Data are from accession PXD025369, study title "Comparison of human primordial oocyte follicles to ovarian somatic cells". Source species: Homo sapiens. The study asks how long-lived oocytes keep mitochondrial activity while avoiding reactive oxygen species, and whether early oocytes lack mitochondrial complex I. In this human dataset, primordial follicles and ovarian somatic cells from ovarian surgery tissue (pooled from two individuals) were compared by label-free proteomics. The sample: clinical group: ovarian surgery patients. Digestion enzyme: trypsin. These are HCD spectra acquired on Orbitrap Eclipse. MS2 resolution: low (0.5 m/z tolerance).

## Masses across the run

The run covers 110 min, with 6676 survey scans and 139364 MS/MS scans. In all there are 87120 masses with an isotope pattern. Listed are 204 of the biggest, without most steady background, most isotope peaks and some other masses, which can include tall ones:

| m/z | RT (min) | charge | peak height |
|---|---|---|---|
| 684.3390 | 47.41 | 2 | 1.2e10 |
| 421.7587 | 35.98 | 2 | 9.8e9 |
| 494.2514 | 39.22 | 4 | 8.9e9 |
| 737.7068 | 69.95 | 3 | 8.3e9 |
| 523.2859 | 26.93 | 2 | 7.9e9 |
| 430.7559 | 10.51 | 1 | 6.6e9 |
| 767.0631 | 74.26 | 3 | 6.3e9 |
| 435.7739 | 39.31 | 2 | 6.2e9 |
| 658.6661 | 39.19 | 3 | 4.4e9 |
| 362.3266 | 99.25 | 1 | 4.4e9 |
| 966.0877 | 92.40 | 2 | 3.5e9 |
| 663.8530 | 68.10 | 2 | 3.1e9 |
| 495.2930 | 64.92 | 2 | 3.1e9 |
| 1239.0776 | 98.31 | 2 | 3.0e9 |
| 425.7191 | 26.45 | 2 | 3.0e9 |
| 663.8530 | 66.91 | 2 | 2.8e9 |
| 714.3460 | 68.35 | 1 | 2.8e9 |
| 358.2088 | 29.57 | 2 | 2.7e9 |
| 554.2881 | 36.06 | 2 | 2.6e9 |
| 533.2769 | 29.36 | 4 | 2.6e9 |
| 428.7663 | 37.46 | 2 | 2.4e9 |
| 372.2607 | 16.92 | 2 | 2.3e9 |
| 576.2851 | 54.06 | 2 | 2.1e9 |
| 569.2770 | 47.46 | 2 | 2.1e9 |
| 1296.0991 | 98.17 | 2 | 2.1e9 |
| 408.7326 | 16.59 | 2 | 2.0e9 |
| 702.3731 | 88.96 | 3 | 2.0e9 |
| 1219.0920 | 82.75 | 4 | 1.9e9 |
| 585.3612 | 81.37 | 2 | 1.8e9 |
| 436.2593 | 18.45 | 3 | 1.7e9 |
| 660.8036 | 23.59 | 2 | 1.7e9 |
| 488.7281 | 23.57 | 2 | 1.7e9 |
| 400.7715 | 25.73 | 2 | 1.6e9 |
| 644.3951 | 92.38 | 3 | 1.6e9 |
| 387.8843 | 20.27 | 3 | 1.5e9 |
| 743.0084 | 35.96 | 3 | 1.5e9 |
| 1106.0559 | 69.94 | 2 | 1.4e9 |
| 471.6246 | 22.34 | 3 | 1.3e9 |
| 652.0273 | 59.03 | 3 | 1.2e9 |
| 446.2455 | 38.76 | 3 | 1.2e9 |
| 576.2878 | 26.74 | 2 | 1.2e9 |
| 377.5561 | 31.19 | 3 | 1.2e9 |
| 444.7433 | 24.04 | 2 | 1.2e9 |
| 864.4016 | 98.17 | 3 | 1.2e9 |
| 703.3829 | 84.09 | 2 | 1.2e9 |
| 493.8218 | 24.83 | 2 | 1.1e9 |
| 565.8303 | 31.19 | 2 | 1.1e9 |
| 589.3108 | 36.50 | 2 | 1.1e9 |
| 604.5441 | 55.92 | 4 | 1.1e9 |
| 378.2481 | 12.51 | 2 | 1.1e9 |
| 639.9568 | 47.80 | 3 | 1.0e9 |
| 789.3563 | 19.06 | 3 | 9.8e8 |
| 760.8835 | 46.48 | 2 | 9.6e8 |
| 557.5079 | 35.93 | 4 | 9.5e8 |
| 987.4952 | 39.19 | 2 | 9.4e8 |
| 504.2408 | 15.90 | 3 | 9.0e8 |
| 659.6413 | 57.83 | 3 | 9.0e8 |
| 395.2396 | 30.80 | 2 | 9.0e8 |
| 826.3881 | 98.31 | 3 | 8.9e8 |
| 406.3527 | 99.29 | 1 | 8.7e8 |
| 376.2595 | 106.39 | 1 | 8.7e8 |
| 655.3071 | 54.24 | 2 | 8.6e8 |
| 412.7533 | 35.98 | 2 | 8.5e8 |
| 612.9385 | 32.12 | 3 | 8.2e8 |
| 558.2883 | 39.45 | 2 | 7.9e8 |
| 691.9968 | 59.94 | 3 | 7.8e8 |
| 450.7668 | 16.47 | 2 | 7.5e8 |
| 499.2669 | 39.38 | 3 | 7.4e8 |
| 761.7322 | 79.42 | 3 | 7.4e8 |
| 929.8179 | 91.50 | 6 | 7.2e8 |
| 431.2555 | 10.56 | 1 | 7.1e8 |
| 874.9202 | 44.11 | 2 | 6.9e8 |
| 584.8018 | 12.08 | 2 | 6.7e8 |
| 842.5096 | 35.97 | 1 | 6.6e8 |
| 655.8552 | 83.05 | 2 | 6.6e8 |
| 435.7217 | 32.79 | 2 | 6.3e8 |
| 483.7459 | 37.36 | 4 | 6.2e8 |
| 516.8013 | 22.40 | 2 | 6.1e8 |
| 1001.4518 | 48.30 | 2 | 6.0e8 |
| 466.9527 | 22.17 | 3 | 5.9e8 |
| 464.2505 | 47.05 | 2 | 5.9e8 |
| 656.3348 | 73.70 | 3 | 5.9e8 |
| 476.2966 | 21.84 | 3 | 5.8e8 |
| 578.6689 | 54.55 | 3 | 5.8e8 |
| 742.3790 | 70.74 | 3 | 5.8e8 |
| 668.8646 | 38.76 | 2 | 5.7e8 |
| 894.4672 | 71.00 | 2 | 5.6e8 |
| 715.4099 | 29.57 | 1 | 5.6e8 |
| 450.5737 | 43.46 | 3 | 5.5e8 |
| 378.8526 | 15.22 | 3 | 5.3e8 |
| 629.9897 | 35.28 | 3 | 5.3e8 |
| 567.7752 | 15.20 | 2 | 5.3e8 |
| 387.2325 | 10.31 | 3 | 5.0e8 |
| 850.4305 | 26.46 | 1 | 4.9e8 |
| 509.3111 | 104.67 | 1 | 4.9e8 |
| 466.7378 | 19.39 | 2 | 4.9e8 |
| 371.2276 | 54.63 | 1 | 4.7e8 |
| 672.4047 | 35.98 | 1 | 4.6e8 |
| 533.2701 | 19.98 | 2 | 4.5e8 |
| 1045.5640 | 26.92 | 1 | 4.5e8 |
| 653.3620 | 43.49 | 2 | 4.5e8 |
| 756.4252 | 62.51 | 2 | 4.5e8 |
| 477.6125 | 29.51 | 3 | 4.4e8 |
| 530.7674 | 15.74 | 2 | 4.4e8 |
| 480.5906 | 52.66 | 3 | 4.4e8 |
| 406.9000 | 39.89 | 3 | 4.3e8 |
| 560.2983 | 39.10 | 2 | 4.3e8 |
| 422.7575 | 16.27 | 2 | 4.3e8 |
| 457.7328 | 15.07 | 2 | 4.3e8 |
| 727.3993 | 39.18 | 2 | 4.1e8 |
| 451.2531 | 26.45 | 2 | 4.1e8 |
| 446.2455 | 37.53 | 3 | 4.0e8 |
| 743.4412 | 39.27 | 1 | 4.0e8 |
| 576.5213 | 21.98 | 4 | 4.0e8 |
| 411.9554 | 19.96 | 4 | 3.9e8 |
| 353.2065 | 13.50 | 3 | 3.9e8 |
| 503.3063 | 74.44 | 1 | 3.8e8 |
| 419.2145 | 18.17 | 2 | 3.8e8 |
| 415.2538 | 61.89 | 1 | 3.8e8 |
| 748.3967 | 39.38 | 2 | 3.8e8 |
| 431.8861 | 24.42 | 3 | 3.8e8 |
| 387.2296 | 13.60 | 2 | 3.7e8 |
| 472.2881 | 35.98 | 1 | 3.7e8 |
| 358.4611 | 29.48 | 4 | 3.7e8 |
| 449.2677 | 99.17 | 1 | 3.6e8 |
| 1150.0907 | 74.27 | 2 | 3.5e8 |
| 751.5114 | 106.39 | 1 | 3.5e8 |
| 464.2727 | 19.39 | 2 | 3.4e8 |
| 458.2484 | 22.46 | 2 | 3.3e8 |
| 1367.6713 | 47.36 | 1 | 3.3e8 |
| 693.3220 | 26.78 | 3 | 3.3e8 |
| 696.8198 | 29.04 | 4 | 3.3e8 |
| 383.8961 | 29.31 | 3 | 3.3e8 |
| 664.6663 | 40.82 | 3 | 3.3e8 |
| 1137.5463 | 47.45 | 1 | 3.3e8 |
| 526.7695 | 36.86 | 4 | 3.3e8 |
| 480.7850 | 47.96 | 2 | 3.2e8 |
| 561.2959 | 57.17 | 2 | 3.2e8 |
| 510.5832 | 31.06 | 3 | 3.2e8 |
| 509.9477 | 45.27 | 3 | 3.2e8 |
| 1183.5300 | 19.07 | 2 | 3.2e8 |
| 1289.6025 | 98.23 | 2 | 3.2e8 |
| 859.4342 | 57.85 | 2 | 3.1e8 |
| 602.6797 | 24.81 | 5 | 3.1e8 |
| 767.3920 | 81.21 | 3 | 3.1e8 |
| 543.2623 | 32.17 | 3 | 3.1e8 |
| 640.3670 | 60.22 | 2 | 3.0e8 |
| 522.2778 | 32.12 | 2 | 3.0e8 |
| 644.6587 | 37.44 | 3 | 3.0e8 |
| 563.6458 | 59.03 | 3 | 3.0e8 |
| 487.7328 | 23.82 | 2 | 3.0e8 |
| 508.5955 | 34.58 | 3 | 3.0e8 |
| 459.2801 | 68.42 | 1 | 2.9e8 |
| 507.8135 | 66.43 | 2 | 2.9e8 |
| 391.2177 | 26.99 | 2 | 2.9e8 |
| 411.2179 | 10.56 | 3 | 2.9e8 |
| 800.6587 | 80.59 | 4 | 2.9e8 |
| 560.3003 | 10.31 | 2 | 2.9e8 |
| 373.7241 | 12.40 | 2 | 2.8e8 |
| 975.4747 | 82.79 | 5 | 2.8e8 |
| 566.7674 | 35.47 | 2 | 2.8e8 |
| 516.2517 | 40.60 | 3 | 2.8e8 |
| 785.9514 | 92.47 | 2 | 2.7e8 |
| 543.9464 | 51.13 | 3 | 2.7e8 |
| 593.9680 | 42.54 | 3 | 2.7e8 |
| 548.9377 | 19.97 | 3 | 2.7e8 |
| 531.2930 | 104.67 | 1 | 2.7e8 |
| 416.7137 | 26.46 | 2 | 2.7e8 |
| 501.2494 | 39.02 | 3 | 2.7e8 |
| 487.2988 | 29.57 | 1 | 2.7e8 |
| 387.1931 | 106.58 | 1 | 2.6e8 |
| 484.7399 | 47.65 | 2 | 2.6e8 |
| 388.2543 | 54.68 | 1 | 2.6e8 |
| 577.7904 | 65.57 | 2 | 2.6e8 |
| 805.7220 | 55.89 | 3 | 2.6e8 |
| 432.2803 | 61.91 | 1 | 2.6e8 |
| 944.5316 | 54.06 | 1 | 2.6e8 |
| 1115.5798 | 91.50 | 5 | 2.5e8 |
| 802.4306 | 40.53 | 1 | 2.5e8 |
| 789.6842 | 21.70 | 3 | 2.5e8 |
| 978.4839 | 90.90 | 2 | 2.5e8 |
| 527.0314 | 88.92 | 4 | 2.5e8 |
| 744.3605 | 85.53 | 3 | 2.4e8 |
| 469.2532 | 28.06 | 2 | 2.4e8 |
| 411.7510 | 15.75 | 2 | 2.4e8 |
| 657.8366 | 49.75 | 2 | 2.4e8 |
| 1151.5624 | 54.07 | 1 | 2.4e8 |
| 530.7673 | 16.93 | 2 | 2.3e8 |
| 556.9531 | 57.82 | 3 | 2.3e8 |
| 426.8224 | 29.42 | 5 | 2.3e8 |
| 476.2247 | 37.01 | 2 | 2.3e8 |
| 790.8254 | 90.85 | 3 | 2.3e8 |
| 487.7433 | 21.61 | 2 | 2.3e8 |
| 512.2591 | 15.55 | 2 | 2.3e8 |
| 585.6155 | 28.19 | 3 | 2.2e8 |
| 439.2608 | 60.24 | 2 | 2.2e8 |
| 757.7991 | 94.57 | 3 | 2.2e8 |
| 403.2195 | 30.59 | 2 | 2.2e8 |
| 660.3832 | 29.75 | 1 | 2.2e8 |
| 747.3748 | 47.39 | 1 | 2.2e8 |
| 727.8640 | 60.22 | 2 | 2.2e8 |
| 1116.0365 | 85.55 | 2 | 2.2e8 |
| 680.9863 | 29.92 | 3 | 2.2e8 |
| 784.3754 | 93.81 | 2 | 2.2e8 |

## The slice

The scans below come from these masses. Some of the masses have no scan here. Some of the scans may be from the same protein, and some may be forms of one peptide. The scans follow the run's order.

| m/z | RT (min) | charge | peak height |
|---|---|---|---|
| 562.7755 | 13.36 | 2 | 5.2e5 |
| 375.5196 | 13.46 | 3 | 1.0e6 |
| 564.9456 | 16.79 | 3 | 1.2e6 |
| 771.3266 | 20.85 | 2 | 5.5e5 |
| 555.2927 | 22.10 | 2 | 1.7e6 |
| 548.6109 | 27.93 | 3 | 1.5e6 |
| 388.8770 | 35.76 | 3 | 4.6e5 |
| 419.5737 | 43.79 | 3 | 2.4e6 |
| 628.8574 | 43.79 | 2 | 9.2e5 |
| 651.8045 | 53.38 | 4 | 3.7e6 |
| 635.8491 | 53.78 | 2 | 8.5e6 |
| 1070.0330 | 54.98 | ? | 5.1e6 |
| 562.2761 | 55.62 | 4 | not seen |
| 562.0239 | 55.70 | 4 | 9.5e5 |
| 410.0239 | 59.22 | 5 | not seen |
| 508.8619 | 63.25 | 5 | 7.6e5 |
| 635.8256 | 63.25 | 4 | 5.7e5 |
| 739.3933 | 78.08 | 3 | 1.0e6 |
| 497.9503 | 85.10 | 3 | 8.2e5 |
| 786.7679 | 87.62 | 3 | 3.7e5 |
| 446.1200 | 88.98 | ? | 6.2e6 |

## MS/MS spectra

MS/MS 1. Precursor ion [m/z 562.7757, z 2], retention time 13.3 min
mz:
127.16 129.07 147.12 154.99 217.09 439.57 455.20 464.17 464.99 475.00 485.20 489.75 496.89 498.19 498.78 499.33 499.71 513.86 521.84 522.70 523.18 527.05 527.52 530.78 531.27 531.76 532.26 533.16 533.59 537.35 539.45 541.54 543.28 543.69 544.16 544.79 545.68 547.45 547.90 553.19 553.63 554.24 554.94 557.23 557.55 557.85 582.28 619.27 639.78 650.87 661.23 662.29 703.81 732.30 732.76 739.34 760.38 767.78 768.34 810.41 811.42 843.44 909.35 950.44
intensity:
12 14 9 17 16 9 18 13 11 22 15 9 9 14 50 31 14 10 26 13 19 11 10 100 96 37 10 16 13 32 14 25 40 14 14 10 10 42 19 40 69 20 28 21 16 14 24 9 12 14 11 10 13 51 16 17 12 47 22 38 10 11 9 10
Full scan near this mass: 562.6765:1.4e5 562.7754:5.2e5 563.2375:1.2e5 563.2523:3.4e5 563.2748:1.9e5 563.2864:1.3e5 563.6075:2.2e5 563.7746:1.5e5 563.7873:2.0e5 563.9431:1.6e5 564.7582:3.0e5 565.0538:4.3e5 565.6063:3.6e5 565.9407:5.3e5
Top candidate: ERLM[+15.9949]DVM[+15.9949]AK
Certainty: 0.90
Source protein: Splicing factor 3A subunit 3 (SF3A3, Q12874)
Interpreted peaks: 553.63 [p-H2O++]; 129.07 [y1-H2O+]; 464.17 [y4+]; 760.38 [b6+]; 661.23 [b5+]; 147.12 [y1+]

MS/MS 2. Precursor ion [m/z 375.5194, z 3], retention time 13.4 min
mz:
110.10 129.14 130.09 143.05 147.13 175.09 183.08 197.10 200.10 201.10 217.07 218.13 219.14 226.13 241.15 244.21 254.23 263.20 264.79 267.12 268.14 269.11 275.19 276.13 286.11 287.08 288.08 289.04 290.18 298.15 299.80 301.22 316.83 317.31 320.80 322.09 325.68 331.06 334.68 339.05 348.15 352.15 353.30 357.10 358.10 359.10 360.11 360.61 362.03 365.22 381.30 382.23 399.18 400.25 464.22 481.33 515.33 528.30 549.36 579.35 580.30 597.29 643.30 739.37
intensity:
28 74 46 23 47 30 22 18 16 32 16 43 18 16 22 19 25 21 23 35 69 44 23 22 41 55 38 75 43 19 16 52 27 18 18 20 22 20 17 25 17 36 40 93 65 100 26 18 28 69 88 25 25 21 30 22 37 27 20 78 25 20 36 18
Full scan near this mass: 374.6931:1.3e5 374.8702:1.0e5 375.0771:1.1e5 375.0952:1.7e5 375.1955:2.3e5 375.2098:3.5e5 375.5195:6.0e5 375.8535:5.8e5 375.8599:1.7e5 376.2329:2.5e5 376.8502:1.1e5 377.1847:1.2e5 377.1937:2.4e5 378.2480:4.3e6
Top candidate: ERLM[+15.9949]DVM[+15.9949]AK
Certainty: 0.99
Source protein: Splicing factor 3A subunit 3 (SF3A3, Q12874)
Interpreted peaks: 579.35 [y5+]; 129.14 [y1-H2O+]; 268.14 [b2-H2O+]; 365.22 [y3+]; 147.13 [y1+]; 218.13 [y2+]; 286.11 [b2+]; 464.22 [y4+]; 528.30 [b4-H2O+]; 399.18 [b3+]; 580.30 [y5+ 13C]; 264.79 [b4-H2O++]; 331.06 [b5++]; 348.15 [y3-NH3+]; 200.10 [y2-H2O+ or b3++]

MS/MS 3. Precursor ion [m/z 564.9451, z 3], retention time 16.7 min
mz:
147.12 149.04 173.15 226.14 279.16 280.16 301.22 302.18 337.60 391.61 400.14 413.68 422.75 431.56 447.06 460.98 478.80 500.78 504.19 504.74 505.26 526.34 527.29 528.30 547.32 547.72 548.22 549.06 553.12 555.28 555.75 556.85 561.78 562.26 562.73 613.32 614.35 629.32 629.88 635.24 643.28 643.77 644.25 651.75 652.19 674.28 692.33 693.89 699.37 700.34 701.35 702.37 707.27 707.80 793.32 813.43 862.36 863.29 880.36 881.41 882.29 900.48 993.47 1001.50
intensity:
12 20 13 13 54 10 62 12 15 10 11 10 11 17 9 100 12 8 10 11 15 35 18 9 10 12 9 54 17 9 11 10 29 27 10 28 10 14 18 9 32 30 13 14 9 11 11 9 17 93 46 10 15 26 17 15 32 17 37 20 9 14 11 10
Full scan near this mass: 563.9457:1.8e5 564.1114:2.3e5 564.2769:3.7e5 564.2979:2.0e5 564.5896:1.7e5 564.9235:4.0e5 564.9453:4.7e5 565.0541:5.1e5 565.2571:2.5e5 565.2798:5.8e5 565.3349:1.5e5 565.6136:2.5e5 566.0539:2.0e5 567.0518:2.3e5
Top candidate: ERAM[+15.9949]STTSISSPQPGK
Certainty: 0.99
Source protein: Drebrin-like protein (DBNL, Q9UJU6)
Interpreted peaks: 700.34 [y7+]; 301.22 [y3+]; 701.35 [y7+ 13C]; 880.36 [b8+]; 526.34 [y5+]; 862.36 [b8-H2O+]; 613.32 [y6+]; 881.41 [b8+ 13C]; 793.32 [b7+]; 863.29 [b8-H2O+ 13C]; 813.43 [y8+]; 900.48 [y9+]; 147.12 [y1+]; 674.28 [b6-H2O+]; 692.33 [b6+]; 993.47 [b9+]; 614.35 [y6+ 13C]; 1001.50 [y10+]; 504.19 [b4+]

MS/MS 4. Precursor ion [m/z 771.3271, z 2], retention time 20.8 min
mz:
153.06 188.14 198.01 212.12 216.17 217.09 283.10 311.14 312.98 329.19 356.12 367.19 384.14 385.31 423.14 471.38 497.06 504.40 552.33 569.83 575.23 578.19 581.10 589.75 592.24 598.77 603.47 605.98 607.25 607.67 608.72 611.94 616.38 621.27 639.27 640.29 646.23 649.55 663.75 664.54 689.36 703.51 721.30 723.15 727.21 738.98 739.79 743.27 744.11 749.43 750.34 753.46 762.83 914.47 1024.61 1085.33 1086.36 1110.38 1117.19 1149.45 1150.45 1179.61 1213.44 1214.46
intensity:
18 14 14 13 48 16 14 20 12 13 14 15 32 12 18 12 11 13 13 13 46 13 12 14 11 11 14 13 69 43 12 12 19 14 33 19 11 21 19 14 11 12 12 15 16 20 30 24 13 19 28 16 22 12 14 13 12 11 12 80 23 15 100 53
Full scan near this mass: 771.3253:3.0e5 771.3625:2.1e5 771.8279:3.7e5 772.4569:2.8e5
Top candidate: NTLPDM[+15.9949]NTSEM[+15.9949]EK
Certainty: 0.90
Source protein: TBC1 domain family member 4 (TBC1D4, O60343)
Interpreted peaks: 1213.44 [y10+]; 607.25 [y10++]; 1214.46 [y10+ 13C]; 216.17 [b2+]; 639.27 [y5+]; 311.14 [b3-H2O+]; 663.75 [y11++]; 423.14 [y3+]; 188.14 [a2+]; 198.01 [b2-H2O+]; 621.27 [y5-H2O+]; 552.33 [y4+]; 329.19 [b3+]

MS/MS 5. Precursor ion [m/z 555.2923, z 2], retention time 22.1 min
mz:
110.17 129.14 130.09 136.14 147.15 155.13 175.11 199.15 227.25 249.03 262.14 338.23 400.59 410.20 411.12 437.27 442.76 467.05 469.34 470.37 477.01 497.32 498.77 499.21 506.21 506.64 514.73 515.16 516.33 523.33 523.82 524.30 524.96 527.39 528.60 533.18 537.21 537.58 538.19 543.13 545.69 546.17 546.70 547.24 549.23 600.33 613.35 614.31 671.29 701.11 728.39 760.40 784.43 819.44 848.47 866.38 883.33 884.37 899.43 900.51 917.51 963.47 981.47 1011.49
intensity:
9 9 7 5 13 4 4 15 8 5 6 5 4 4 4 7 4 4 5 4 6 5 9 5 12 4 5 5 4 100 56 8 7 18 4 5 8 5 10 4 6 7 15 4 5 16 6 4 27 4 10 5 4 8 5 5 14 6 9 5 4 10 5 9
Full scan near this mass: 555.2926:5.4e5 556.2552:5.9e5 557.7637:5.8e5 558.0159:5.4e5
Top candidate: LLNRFGM[+15.9949]DK
Certainty: 0.99
Source protein: Large ribosomal subunit protein uL18 (RPL5, P46777)
Interpreted peaks: 199.15 [a2+]; 883.33 [y7+]; 147.15 [y1+]; 963.47 [b8+]; 129.14 [y1-H2O+]; 498.77 [y8++]; 227.25 [b2+]; 262.14 [y2+]; 884.37 [y7+ 13C]; 613.35 [y5+]; 497.32 [b4+]; 848.47 [b7+]; 866.38 [y7-NH3+]; 469.34 [a4+]

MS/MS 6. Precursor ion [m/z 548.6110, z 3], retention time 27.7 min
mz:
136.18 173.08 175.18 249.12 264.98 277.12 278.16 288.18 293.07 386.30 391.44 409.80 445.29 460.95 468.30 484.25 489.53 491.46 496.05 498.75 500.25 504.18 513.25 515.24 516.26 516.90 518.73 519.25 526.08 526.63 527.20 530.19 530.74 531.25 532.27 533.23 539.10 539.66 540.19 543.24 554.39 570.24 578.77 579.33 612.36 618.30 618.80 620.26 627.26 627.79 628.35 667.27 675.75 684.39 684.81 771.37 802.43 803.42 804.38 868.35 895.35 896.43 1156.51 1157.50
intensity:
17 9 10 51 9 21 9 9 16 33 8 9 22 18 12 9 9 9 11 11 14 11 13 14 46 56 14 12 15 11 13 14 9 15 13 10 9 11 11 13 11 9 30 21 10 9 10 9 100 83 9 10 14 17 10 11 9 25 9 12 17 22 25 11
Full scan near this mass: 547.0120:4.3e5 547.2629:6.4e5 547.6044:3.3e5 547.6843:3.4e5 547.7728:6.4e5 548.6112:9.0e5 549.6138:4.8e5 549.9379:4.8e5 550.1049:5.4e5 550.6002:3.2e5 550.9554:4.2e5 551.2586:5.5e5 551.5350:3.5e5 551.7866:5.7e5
Top candidate: LYNPPYSAQSHPAAK
Certainty: 0.75
Source protein: Sorbin and SH3 domain-containing protein 2 (SORBS2, O94875), if the peptide is right
Interpreted peaks: 627.26 [y12++]; 249.12 [a2+]; 386.30 [y4+]; 578.77 [y11++]; 1156.51 [y11+]; 896.43 [y9+]; 277.12 [b2+]; 136.18 [imm. Y]; 684.39 [y13++]; 530.19 [y10++]; 1157.50 [y11+ 13C]

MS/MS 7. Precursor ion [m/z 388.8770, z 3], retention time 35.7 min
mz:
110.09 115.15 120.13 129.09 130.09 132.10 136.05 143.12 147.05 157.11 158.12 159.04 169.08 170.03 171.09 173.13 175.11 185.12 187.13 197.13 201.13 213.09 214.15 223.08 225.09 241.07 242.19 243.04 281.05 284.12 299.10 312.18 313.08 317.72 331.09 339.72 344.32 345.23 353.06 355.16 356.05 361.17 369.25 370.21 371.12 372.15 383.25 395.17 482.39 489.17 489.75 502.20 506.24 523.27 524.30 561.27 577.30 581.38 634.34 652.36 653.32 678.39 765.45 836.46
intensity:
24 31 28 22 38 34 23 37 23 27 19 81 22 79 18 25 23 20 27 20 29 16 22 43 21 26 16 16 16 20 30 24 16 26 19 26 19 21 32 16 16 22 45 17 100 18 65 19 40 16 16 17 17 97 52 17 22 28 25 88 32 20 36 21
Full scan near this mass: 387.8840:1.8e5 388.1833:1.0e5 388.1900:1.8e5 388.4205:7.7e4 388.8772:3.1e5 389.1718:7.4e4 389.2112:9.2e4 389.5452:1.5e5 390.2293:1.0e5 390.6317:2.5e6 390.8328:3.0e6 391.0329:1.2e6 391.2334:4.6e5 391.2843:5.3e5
Top candidate: WAAALEGYRK
Certainty: 0.99
Source protein: GA-binding protein alpha chain (GABPA, Q06546)
Interpreted peaks: 523.27 [y4+]; 652.36 [y5+]; 159.04 [imm. W]; 765.45 [y6+]; 653.32 [y5+ 13C]; 136.05 [imm. Y]; 147.05 [y1+]; 129.09 [y1-H2O+]; 836.46 [y7+]; 506.24 [y4-NH3+]; 489.75 [y9++]

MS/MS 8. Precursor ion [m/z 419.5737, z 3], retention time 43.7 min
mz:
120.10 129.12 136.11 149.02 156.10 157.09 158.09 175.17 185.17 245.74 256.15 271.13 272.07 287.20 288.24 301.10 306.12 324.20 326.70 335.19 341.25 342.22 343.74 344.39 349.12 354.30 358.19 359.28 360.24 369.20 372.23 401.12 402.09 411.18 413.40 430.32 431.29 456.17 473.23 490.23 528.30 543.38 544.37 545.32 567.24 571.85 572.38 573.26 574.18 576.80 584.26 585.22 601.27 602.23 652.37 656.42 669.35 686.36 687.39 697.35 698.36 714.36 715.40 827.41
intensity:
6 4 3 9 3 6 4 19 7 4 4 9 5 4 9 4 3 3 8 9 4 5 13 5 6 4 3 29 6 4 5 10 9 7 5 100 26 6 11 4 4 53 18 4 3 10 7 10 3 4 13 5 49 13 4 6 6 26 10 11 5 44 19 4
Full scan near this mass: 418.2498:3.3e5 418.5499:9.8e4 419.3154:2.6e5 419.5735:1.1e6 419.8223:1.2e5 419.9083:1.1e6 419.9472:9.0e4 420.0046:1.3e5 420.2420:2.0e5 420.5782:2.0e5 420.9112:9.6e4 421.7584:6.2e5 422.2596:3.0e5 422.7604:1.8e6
Top candidate: NSRDQLLAAIR
Certainty: 0.99
Source protein: Leiomodin-1 (LMOD1, P29536)
Interpreted peaks: 430.32 [y4+]; 543.38 [y5+]; 601.27 [b5+]; 714.36 [b6+]; 359.28 [y3+]; 431.29 [y4+ 13C]; 715.40 [b6+ 13C]; 175.17 [y1+]; 544.37 [y5+ 13C]; 602.23 [b5+ 13C]; 584.26 [b5-NH3+]; 697.35 [b6-NH3+]; 473.23 [b4+]; 571.85 [y10++]; 288.24 [y2+]; 271.13 [y2-NH3+]; 360.24 [y3+ 13C]; 656.42 [y6+]; 157.09 [y1-H2O+]; 456.17 [b4-NH3+]; 342.22 [y3-NH3+]; 585.22 [b5-NH3+ 13C]; 698.36 [b6-NH3+ 13C]; 827.41 [b7+]; 358.19 [b3+]

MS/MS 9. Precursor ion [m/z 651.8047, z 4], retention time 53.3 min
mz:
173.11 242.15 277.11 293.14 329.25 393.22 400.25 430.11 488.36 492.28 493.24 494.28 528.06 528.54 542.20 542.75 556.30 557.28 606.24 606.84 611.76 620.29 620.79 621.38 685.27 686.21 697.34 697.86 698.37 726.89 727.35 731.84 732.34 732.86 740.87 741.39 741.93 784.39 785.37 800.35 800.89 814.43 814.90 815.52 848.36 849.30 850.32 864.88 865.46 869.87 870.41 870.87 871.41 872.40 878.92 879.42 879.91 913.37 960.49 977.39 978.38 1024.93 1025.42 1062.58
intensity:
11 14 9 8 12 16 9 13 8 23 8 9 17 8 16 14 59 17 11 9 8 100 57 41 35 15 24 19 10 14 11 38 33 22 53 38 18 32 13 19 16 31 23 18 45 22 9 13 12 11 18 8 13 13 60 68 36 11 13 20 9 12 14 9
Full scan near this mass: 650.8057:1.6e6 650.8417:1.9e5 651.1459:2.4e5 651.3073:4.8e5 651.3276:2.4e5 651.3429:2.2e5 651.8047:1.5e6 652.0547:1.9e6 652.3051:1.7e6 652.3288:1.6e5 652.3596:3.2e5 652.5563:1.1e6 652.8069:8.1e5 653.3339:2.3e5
Top candidate: EREQPPRFAQPGSFEYEYAM[+15.9949]R
Certainty: 0.90
Source protein: Non-POU domain-containing octamer-binding protein (NONO, Q15233)
Interpreted peaks: 620.29 [b10++]; 879.42 [b15++]; 556.30 [y4+]; 740.87 [b13++]; 848.36 [y6+]; 731.84 [b13-H2O++]; 685.27 [y5+]; 814.43 [b14++]; 697.34 [b12++]; 849.30 [y6+ 13C]; 977.39 [y7+]; 557.28 [y4+ 13C]; 393.22 [y3+]; 686.21 [y5+ 13C]; 1025.42 [b17++]; 865.46 [a7+]; 606.24 [y9++]; 978.38 [y7+ 13C]

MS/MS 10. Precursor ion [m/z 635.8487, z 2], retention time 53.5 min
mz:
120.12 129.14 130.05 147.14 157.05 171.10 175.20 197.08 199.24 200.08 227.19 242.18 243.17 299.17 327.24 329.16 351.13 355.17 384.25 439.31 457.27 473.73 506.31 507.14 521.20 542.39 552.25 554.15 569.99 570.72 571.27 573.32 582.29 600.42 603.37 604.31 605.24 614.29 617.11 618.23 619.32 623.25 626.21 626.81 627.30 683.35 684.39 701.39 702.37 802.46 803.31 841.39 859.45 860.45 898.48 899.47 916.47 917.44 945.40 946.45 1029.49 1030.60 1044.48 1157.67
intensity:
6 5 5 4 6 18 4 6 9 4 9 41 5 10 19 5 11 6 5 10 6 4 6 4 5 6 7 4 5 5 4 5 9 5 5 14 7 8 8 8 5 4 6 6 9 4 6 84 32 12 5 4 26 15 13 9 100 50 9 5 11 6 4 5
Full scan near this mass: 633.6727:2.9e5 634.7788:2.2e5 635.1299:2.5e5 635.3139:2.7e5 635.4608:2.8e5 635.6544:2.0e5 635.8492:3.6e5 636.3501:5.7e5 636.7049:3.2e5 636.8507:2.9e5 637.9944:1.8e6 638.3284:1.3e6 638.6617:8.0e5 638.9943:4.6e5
Top candidate: IGAIGGTPPAFNR
Certainty: 0.99
Source protein: Non-POU domain-containing octamer-binding protein (NONO, Q15233)
Interpreted peaks: 916.47 [y9+]; 701.39 [y6+]; 917.44 [y9+ 13C]; 242.18 [b3+]; 702.37 [y6+ 13C]; 859.45 [y8+]; 327.24 [a4+]; 171.10 [b2+]; 860.45 [y8+ 13C]; 604.31 [y5+]; 898.48 [y9-H2O+]; 802.46 [y7+]; 1029.49 [y10+]; 351.13 [y6++]; 552.25 [b7-H2O+]; 626.81 [p-H2O++]; 157.05 [y1-H2O+]; 684.39 [y6-NH3+]; 1030.60 [y10+ 13C]; 120.12 [imm. F]; 355.17 [b4+]; 384.25 [a5+]; 1157.67 [y12+]; 803.31 [y7+ 13C]; 841.39 [y8-H2O+]; 683.35 [y6-H2O+]; 175.20 [y1+]

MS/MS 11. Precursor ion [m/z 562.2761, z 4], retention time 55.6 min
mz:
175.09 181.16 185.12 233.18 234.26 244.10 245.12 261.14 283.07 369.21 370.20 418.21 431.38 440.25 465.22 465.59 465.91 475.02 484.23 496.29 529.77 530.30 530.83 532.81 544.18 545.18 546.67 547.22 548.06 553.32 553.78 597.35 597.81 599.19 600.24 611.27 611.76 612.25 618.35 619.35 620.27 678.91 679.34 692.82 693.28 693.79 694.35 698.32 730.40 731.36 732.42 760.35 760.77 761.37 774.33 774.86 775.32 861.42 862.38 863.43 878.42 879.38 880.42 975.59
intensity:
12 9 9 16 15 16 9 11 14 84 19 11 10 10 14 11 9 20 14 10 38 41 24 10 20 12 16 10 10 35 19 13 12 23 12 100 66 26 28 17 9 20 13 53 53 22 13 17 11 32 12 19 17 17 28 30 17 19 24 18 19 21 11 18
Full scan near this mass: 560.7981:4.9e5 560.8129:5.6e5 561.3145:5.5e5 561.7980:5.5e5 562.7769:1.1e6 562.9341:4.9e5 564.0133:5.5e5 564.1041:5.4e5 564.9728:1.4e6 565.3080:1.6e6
Top candidate: RRALGNNFYEYYVDDPPR selected as M+1
Certainty: 0.99
Source protein: GTP cyclohydrolase 1 feedback regulatory protein (GCHFR, P30047)
Interpreted peaks: 611.27 [b10++]; 369.21 [y3+]; 692.82 [b11++]; 774.86 [b12++]; 599.19 [y5+]; 861.42 [y7+]; 370.20 [y3+ 13C]; 698.32 [y6+]; 484.23 [y4+]; 465.22 [b8++]; 175.09 [y1+]; 600.24 [y5+ 13C]; 431.38 [y7++]

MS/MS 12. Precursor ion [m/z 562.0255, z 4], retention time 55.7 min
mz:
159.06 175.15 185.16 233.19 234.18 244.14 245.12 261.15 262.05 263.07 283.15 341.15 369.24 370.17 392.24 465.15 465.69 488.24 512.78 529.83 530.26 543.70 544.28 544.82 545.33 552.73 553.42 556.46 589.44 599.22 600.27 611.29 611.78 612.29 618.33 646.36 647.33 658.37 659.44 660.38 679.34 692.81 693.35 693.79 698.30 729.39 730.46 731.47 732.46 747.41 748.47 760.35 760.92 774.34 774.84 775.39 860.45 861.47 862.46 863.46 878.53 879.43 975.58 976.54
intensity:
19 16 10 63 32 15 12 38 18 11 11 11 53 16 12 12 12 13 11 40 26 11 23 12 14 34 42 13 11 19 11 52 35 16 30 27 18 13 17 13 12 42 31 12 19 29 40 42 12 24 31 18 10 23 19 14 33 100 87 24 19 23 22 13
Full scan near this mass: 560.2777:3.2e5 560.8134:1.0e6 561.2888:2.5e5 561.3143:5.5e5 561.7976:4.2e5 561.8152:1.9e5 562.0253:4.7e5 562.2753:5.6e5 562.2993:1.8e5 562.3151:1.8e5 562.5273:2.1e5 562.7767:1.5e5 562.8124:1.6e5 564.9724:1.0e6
Top candidate: RRALGNNFYEYYVDDPPR
Certainty: 0.90
Source protein: GTP cyclohydrolase 1 feedback regulatory protein (GCHFR, P30047)
Interpreted peaks: 861.47 [y7+]; 369.24 [y3+]; 611.29 [b10++]; 692.81 [b11++]; 774.34 [b12++]; 698.30 [y6+]; 599.22 [y5+]; 175.15 [y1+]; 370.17 [y3+ 13C]; 512.78 [y8++]; 185.16 [y3++]

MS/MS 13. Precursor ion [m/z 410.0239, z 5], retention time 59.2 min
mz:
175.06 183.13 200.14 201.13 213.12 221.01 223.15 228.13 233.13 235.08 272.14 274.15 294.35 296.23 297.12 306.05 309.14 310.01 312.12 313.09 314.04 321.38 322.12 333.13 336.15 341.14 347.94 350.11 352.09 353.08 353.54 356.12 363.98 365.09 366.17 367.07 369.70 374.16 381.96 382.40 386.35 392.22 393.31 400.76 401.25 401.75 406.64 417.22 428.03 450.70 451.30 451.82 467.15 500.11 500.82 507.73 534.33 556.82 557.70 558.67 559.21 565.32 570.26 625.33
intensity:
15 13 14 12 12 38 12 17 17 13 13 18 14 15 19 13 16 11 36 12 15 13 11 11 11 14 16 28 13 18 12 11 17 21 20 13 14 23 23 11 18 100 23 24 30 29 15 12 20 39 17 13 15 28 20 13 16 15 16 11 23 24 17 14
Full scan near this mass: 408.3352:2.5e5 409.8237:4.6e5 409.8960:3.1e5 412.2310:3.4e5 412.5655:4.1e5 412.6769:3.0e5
Top candidate: RTRDELEVIHLIEEHR selected as M+1
Certainty: 0.99
Source protein: RNA-binding protein RO60 (RO60, P10155)
Interpreted peaks: 450.70 [b7++]; 221.01 [y3++]; 312.12 [y2+]; 386.35 [b6++ or a3+]; 570.26 [y4+]; 556.82 [b9++]; 175.06 [y1+]; 625.33 [b10++]

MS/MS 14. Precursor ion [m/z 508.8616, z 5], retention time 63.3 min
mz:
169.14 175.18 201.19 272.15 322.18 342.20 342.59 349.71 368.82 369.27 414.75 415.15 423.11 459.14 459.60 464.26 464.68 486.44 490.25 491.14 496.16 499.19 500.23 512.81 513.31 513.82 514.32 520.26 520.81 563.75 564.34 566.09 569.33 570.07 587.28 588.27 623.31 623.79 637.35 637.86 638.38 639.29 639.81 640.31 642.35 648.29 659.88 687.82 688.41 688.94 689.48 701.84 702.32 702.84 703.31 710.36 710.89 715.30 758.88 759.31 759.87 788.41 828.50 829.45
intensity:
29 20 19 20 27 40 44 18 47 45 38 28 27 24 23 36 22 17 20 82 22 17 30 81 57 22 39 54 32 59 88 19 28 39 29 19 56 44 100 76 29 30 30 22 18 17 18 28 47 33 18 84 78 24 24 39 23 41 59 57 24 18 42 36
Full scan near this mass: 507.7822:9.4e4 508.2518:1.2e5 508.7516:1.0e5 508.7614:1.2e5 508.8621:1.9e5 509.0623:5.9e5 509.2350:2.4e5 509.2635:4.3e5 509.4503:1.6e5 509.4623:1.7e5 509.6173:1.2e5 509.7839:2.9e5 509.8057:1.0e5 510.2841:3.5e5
Top candidate: LRFTYRSDSFENPVLQQHFR
Certainty: 0.99
Source protein: X-ray repair cross-complementing protein 6 (XRCC6, P12956)
Interpreted peaks: 637.35 [b10++]; 701.84 [b11++]; 758.88 [b12++]; 563.75 [b9++]; 520.26 [b8++]; 828.50 [y6+]; 715.30 [y5+]; 587.28 [y4+]; 569.33 [y4-H2O+]; 322.18 [y2+]; 459.14 [y3+]; 175.18 [y1+]

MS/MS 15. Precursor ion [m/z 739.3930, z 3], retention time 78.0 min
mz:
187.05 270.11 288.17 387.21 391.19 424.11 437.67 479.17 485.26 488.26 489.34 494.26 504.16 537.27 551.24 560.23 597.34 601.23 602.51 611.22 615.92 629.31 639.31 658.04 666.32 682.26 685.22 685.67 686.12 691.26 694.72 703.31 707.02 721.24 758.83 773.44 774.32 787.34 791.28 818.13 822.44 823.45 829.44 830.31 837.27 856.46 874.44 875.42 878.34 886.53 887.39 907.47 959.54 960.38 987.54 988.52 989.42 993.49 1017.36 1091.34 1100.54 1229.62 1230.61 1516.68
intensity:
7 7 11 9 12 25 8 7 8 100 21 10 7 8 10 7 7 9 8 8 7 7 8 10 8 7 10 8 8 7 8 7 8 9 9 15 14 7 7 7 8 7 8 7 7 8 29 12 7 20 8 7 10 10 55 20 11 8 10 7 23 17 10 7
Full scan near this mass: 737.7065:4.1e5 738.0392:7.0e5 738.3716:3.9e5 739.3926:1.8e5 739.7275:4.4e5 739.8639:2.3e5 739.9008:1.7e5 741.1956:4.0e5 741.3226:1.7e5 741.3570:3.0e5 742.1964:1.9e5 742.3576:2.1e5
Top candidate: SRIFPGDTILETGEVIPPM[+15.9949]K
Certainty: 0.99
Source protein: NADH dehydrogenase [ubiquinone] 1 beta subcomplex subunit 6 (NDUFB6, O95139)
Interpreted peaks: 488.26 [y4+]; 987.54 [y9+ or b9+]; 874.44 [b8+]; 1100.54 [b10+]; 489.34 [y4+ 13C]; 886.53 [y8+]; 1229.62 [y11+ or b11+]; 773.44 [b7+]; 391.19 [y3+]; 875.42 [b8+ 13C]; 959.54 [a9+]; 494.26 [b9++ or y9++]; 551.24 [b10++]; 387.21 [b7++]; 601.23 [y5+]; 758.83 [b14++]; 887.39 [y8+ 13C]; 437.67 [b8++]; 666.32 [b12++]; 829.44 [y7+]; 504.16 [b4+]; 1516.68 [b14+]

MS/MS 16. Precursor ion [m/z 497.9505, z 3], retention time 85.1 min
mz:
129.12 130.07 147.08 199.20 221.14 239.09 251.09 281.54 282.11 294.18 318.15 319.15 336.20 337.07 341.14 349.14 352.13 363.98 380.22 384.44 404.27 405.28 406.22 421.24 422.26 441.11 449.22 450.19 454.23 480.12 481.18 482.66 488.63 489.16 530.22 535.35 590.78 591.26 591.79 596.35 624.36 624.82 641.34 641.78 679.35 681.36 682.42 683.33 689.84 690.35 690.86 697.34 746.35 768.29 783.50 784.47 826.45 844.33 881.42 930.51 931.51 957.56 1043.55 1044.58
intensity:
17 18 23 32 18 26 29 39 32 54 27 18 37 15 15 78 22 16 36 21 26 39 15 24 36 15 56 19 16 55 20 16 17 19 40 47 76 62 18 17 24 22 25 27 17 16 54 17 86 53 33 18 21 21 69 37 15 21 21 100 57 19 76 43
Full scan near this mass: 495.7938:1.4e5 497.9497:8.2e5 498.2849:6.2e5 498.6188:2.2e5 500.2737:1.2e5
Top candidate: IPTHLFTFIQFK
Certainty: 0.99
Source protein: RNA-binding protein RO60 (RO60, P10155)
Interpreted peaks: 930.51 [y7+]; 689.84 [y11++]; 590.78 [y9++]; 1043.55 [y8+]; 783.50 [y6+]; 931.51 [y7+ 13C]; 449.22 [b4+]; 294.18 [y2+]; 682.42 [y5+]; 535.35 [y4+]; 1044.58 [y8+ 13C]; 784.47 [y6+ 13C]; 422.26 [y3+]; 641.78 [y10++]; 404.27 [y3-H2O+]; 421.24 [a4+]; 147.08 [y1+]; 957.56 [b8+]; 450.19 [b4+ 13C]; 130.07 [y1-NH3+]; 683.33 [y5+ 13C]; 129.12 [y1-H2O+]

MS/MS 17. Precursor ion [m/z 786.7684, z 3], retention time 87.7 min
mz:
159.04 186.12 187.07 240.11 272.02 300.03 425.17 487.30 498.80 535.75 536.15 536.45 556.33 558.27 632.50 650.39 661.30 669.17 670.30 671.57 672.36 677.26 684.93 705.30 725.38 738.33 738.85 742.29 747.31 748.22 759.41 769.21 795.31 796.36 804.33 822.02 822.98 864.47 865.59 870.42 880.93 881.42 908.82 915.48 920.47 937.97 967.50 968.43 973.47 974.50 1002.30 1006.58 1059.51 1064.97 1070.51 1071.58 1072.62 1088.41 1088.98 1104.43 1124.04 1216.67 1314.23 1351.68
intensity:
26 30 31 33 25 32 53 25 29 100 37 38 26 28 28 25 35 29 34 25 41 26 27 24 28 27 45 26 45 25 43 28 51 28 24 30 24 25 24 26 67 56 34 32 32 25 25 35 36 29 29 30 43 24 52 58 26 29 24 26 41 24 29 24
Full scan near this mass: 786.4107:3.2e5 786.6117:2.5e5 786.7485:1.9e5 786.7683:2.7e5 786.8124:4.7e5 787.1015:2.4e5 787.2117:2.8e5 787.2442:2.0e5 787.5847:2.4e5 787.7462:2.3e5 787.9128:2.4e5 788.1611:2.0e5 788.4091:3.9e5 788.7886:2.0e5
Top candidate: GGAPAAPPPPPPPLAPPLIM[+15.9949]ENLK
Certainty: 0.90
Source protein: Leiomodin-1 (LMOD1, P29536)
Interpreted peaks: 535.75 [y9++]; 425.17 [b6+]; 1070.51 [y9+]; 795.31 [b10-H2O+]; 973.47 [y8+]; 822.02 [y15++]; 186.12 [b3+]; 796.36 [b10-H2O+ 13C]; 725.38 [y13++]; 742.29 [b17++]; 870.42 [y16++]; 1104.43 [b13+]; 650.39 [y5+]; 967.50 [y18++]; 487.30 [y8++]; 1351.68 [y12+]

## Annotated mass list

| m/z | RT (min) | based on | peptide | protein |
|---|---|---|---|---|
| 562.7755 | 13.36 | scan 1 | ERLM[+15.9949]DVM[+15.9949]AK | SF3A3 |
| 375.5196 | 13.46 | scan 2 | ERLM[+15.9949]DVM[+15.9949]AK | SF3A3 |
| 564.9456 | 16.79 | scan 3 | ERAM[+15.9949]STTSISSPQPGK | DBNL |
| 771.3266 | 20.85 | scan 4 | NTLPDM[+15.9949]NTSEM[+15.9949]EK | TBC1D4 |
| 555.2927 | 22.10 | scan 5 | LLNRFGM[+15.9949]DK | RPL5 |
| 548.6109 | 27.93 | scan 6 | LYNPPYSAQSHPAAK (uncertain) | SORBS2, if the peptide is right |
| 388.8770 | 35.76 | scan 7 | WAAALEGYRK | GABPA |
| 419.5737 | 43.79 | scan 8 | NSRDQLLAAIR | LMOD1 |
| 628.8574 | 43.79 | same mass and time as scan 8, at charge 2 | NSRDQLLAAIR | LMOD1 |
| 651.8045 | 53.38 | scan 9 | EREQPPRFAQPGSFEYEYAM[+15.9949]R | NONO |
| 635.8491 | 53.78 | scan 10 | IGAIGGTPPAFNR | NONO |
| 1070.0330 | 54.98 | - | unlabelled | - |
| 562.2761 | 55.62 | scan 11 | RRALGNNFYEYYVDDPPR selected as M+1 | GCHFR |
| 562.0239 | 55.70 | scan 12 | RRALGNNFYEYYVDDPPR | GCHFR |
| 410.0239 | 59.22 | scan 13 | RTRDELEVIHLIEEHR selected as M+1 | RO60 |
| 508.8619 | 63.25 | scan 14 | LRFTYRSDSFENPVLQQHFR | XRCC6 |
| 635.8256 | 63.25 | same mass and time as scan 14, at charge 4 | LRFTYRSDSFENPVLQQHFR | XRCC6 |
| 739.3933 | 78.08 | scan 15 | SRIFPGDTILETGEVIPPM[+15.9949]K | NDUFB6 |
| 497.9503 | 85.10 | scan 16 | IPTHLFTFIQFK | RO60 |
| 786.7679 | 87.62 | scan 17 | GGAPAAPPPPPPPLAPPLIM[+15.9949]ENLK | LMOD1 |
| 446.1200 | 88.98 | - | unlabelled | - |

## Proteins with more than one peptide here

- Scans 8 and 17: 2 peptides of Leiomodin-1 (LMOD1, P29536). These scans cover residues 528-551 and 573-583 of its 600 residues.
- Scans 9 and 10: 2 peptides of Non-POU domain-containing octamer-binding protein (NONO, Q15233). These scans cover residues 250-270 and 444-456 of its 471 residues.
- Scans 13 and 16: 2 peptides of RNA-binding protein RO60 (RO60, P10155). These scans cover residues 121-132 and 237-252 of its 538 residues.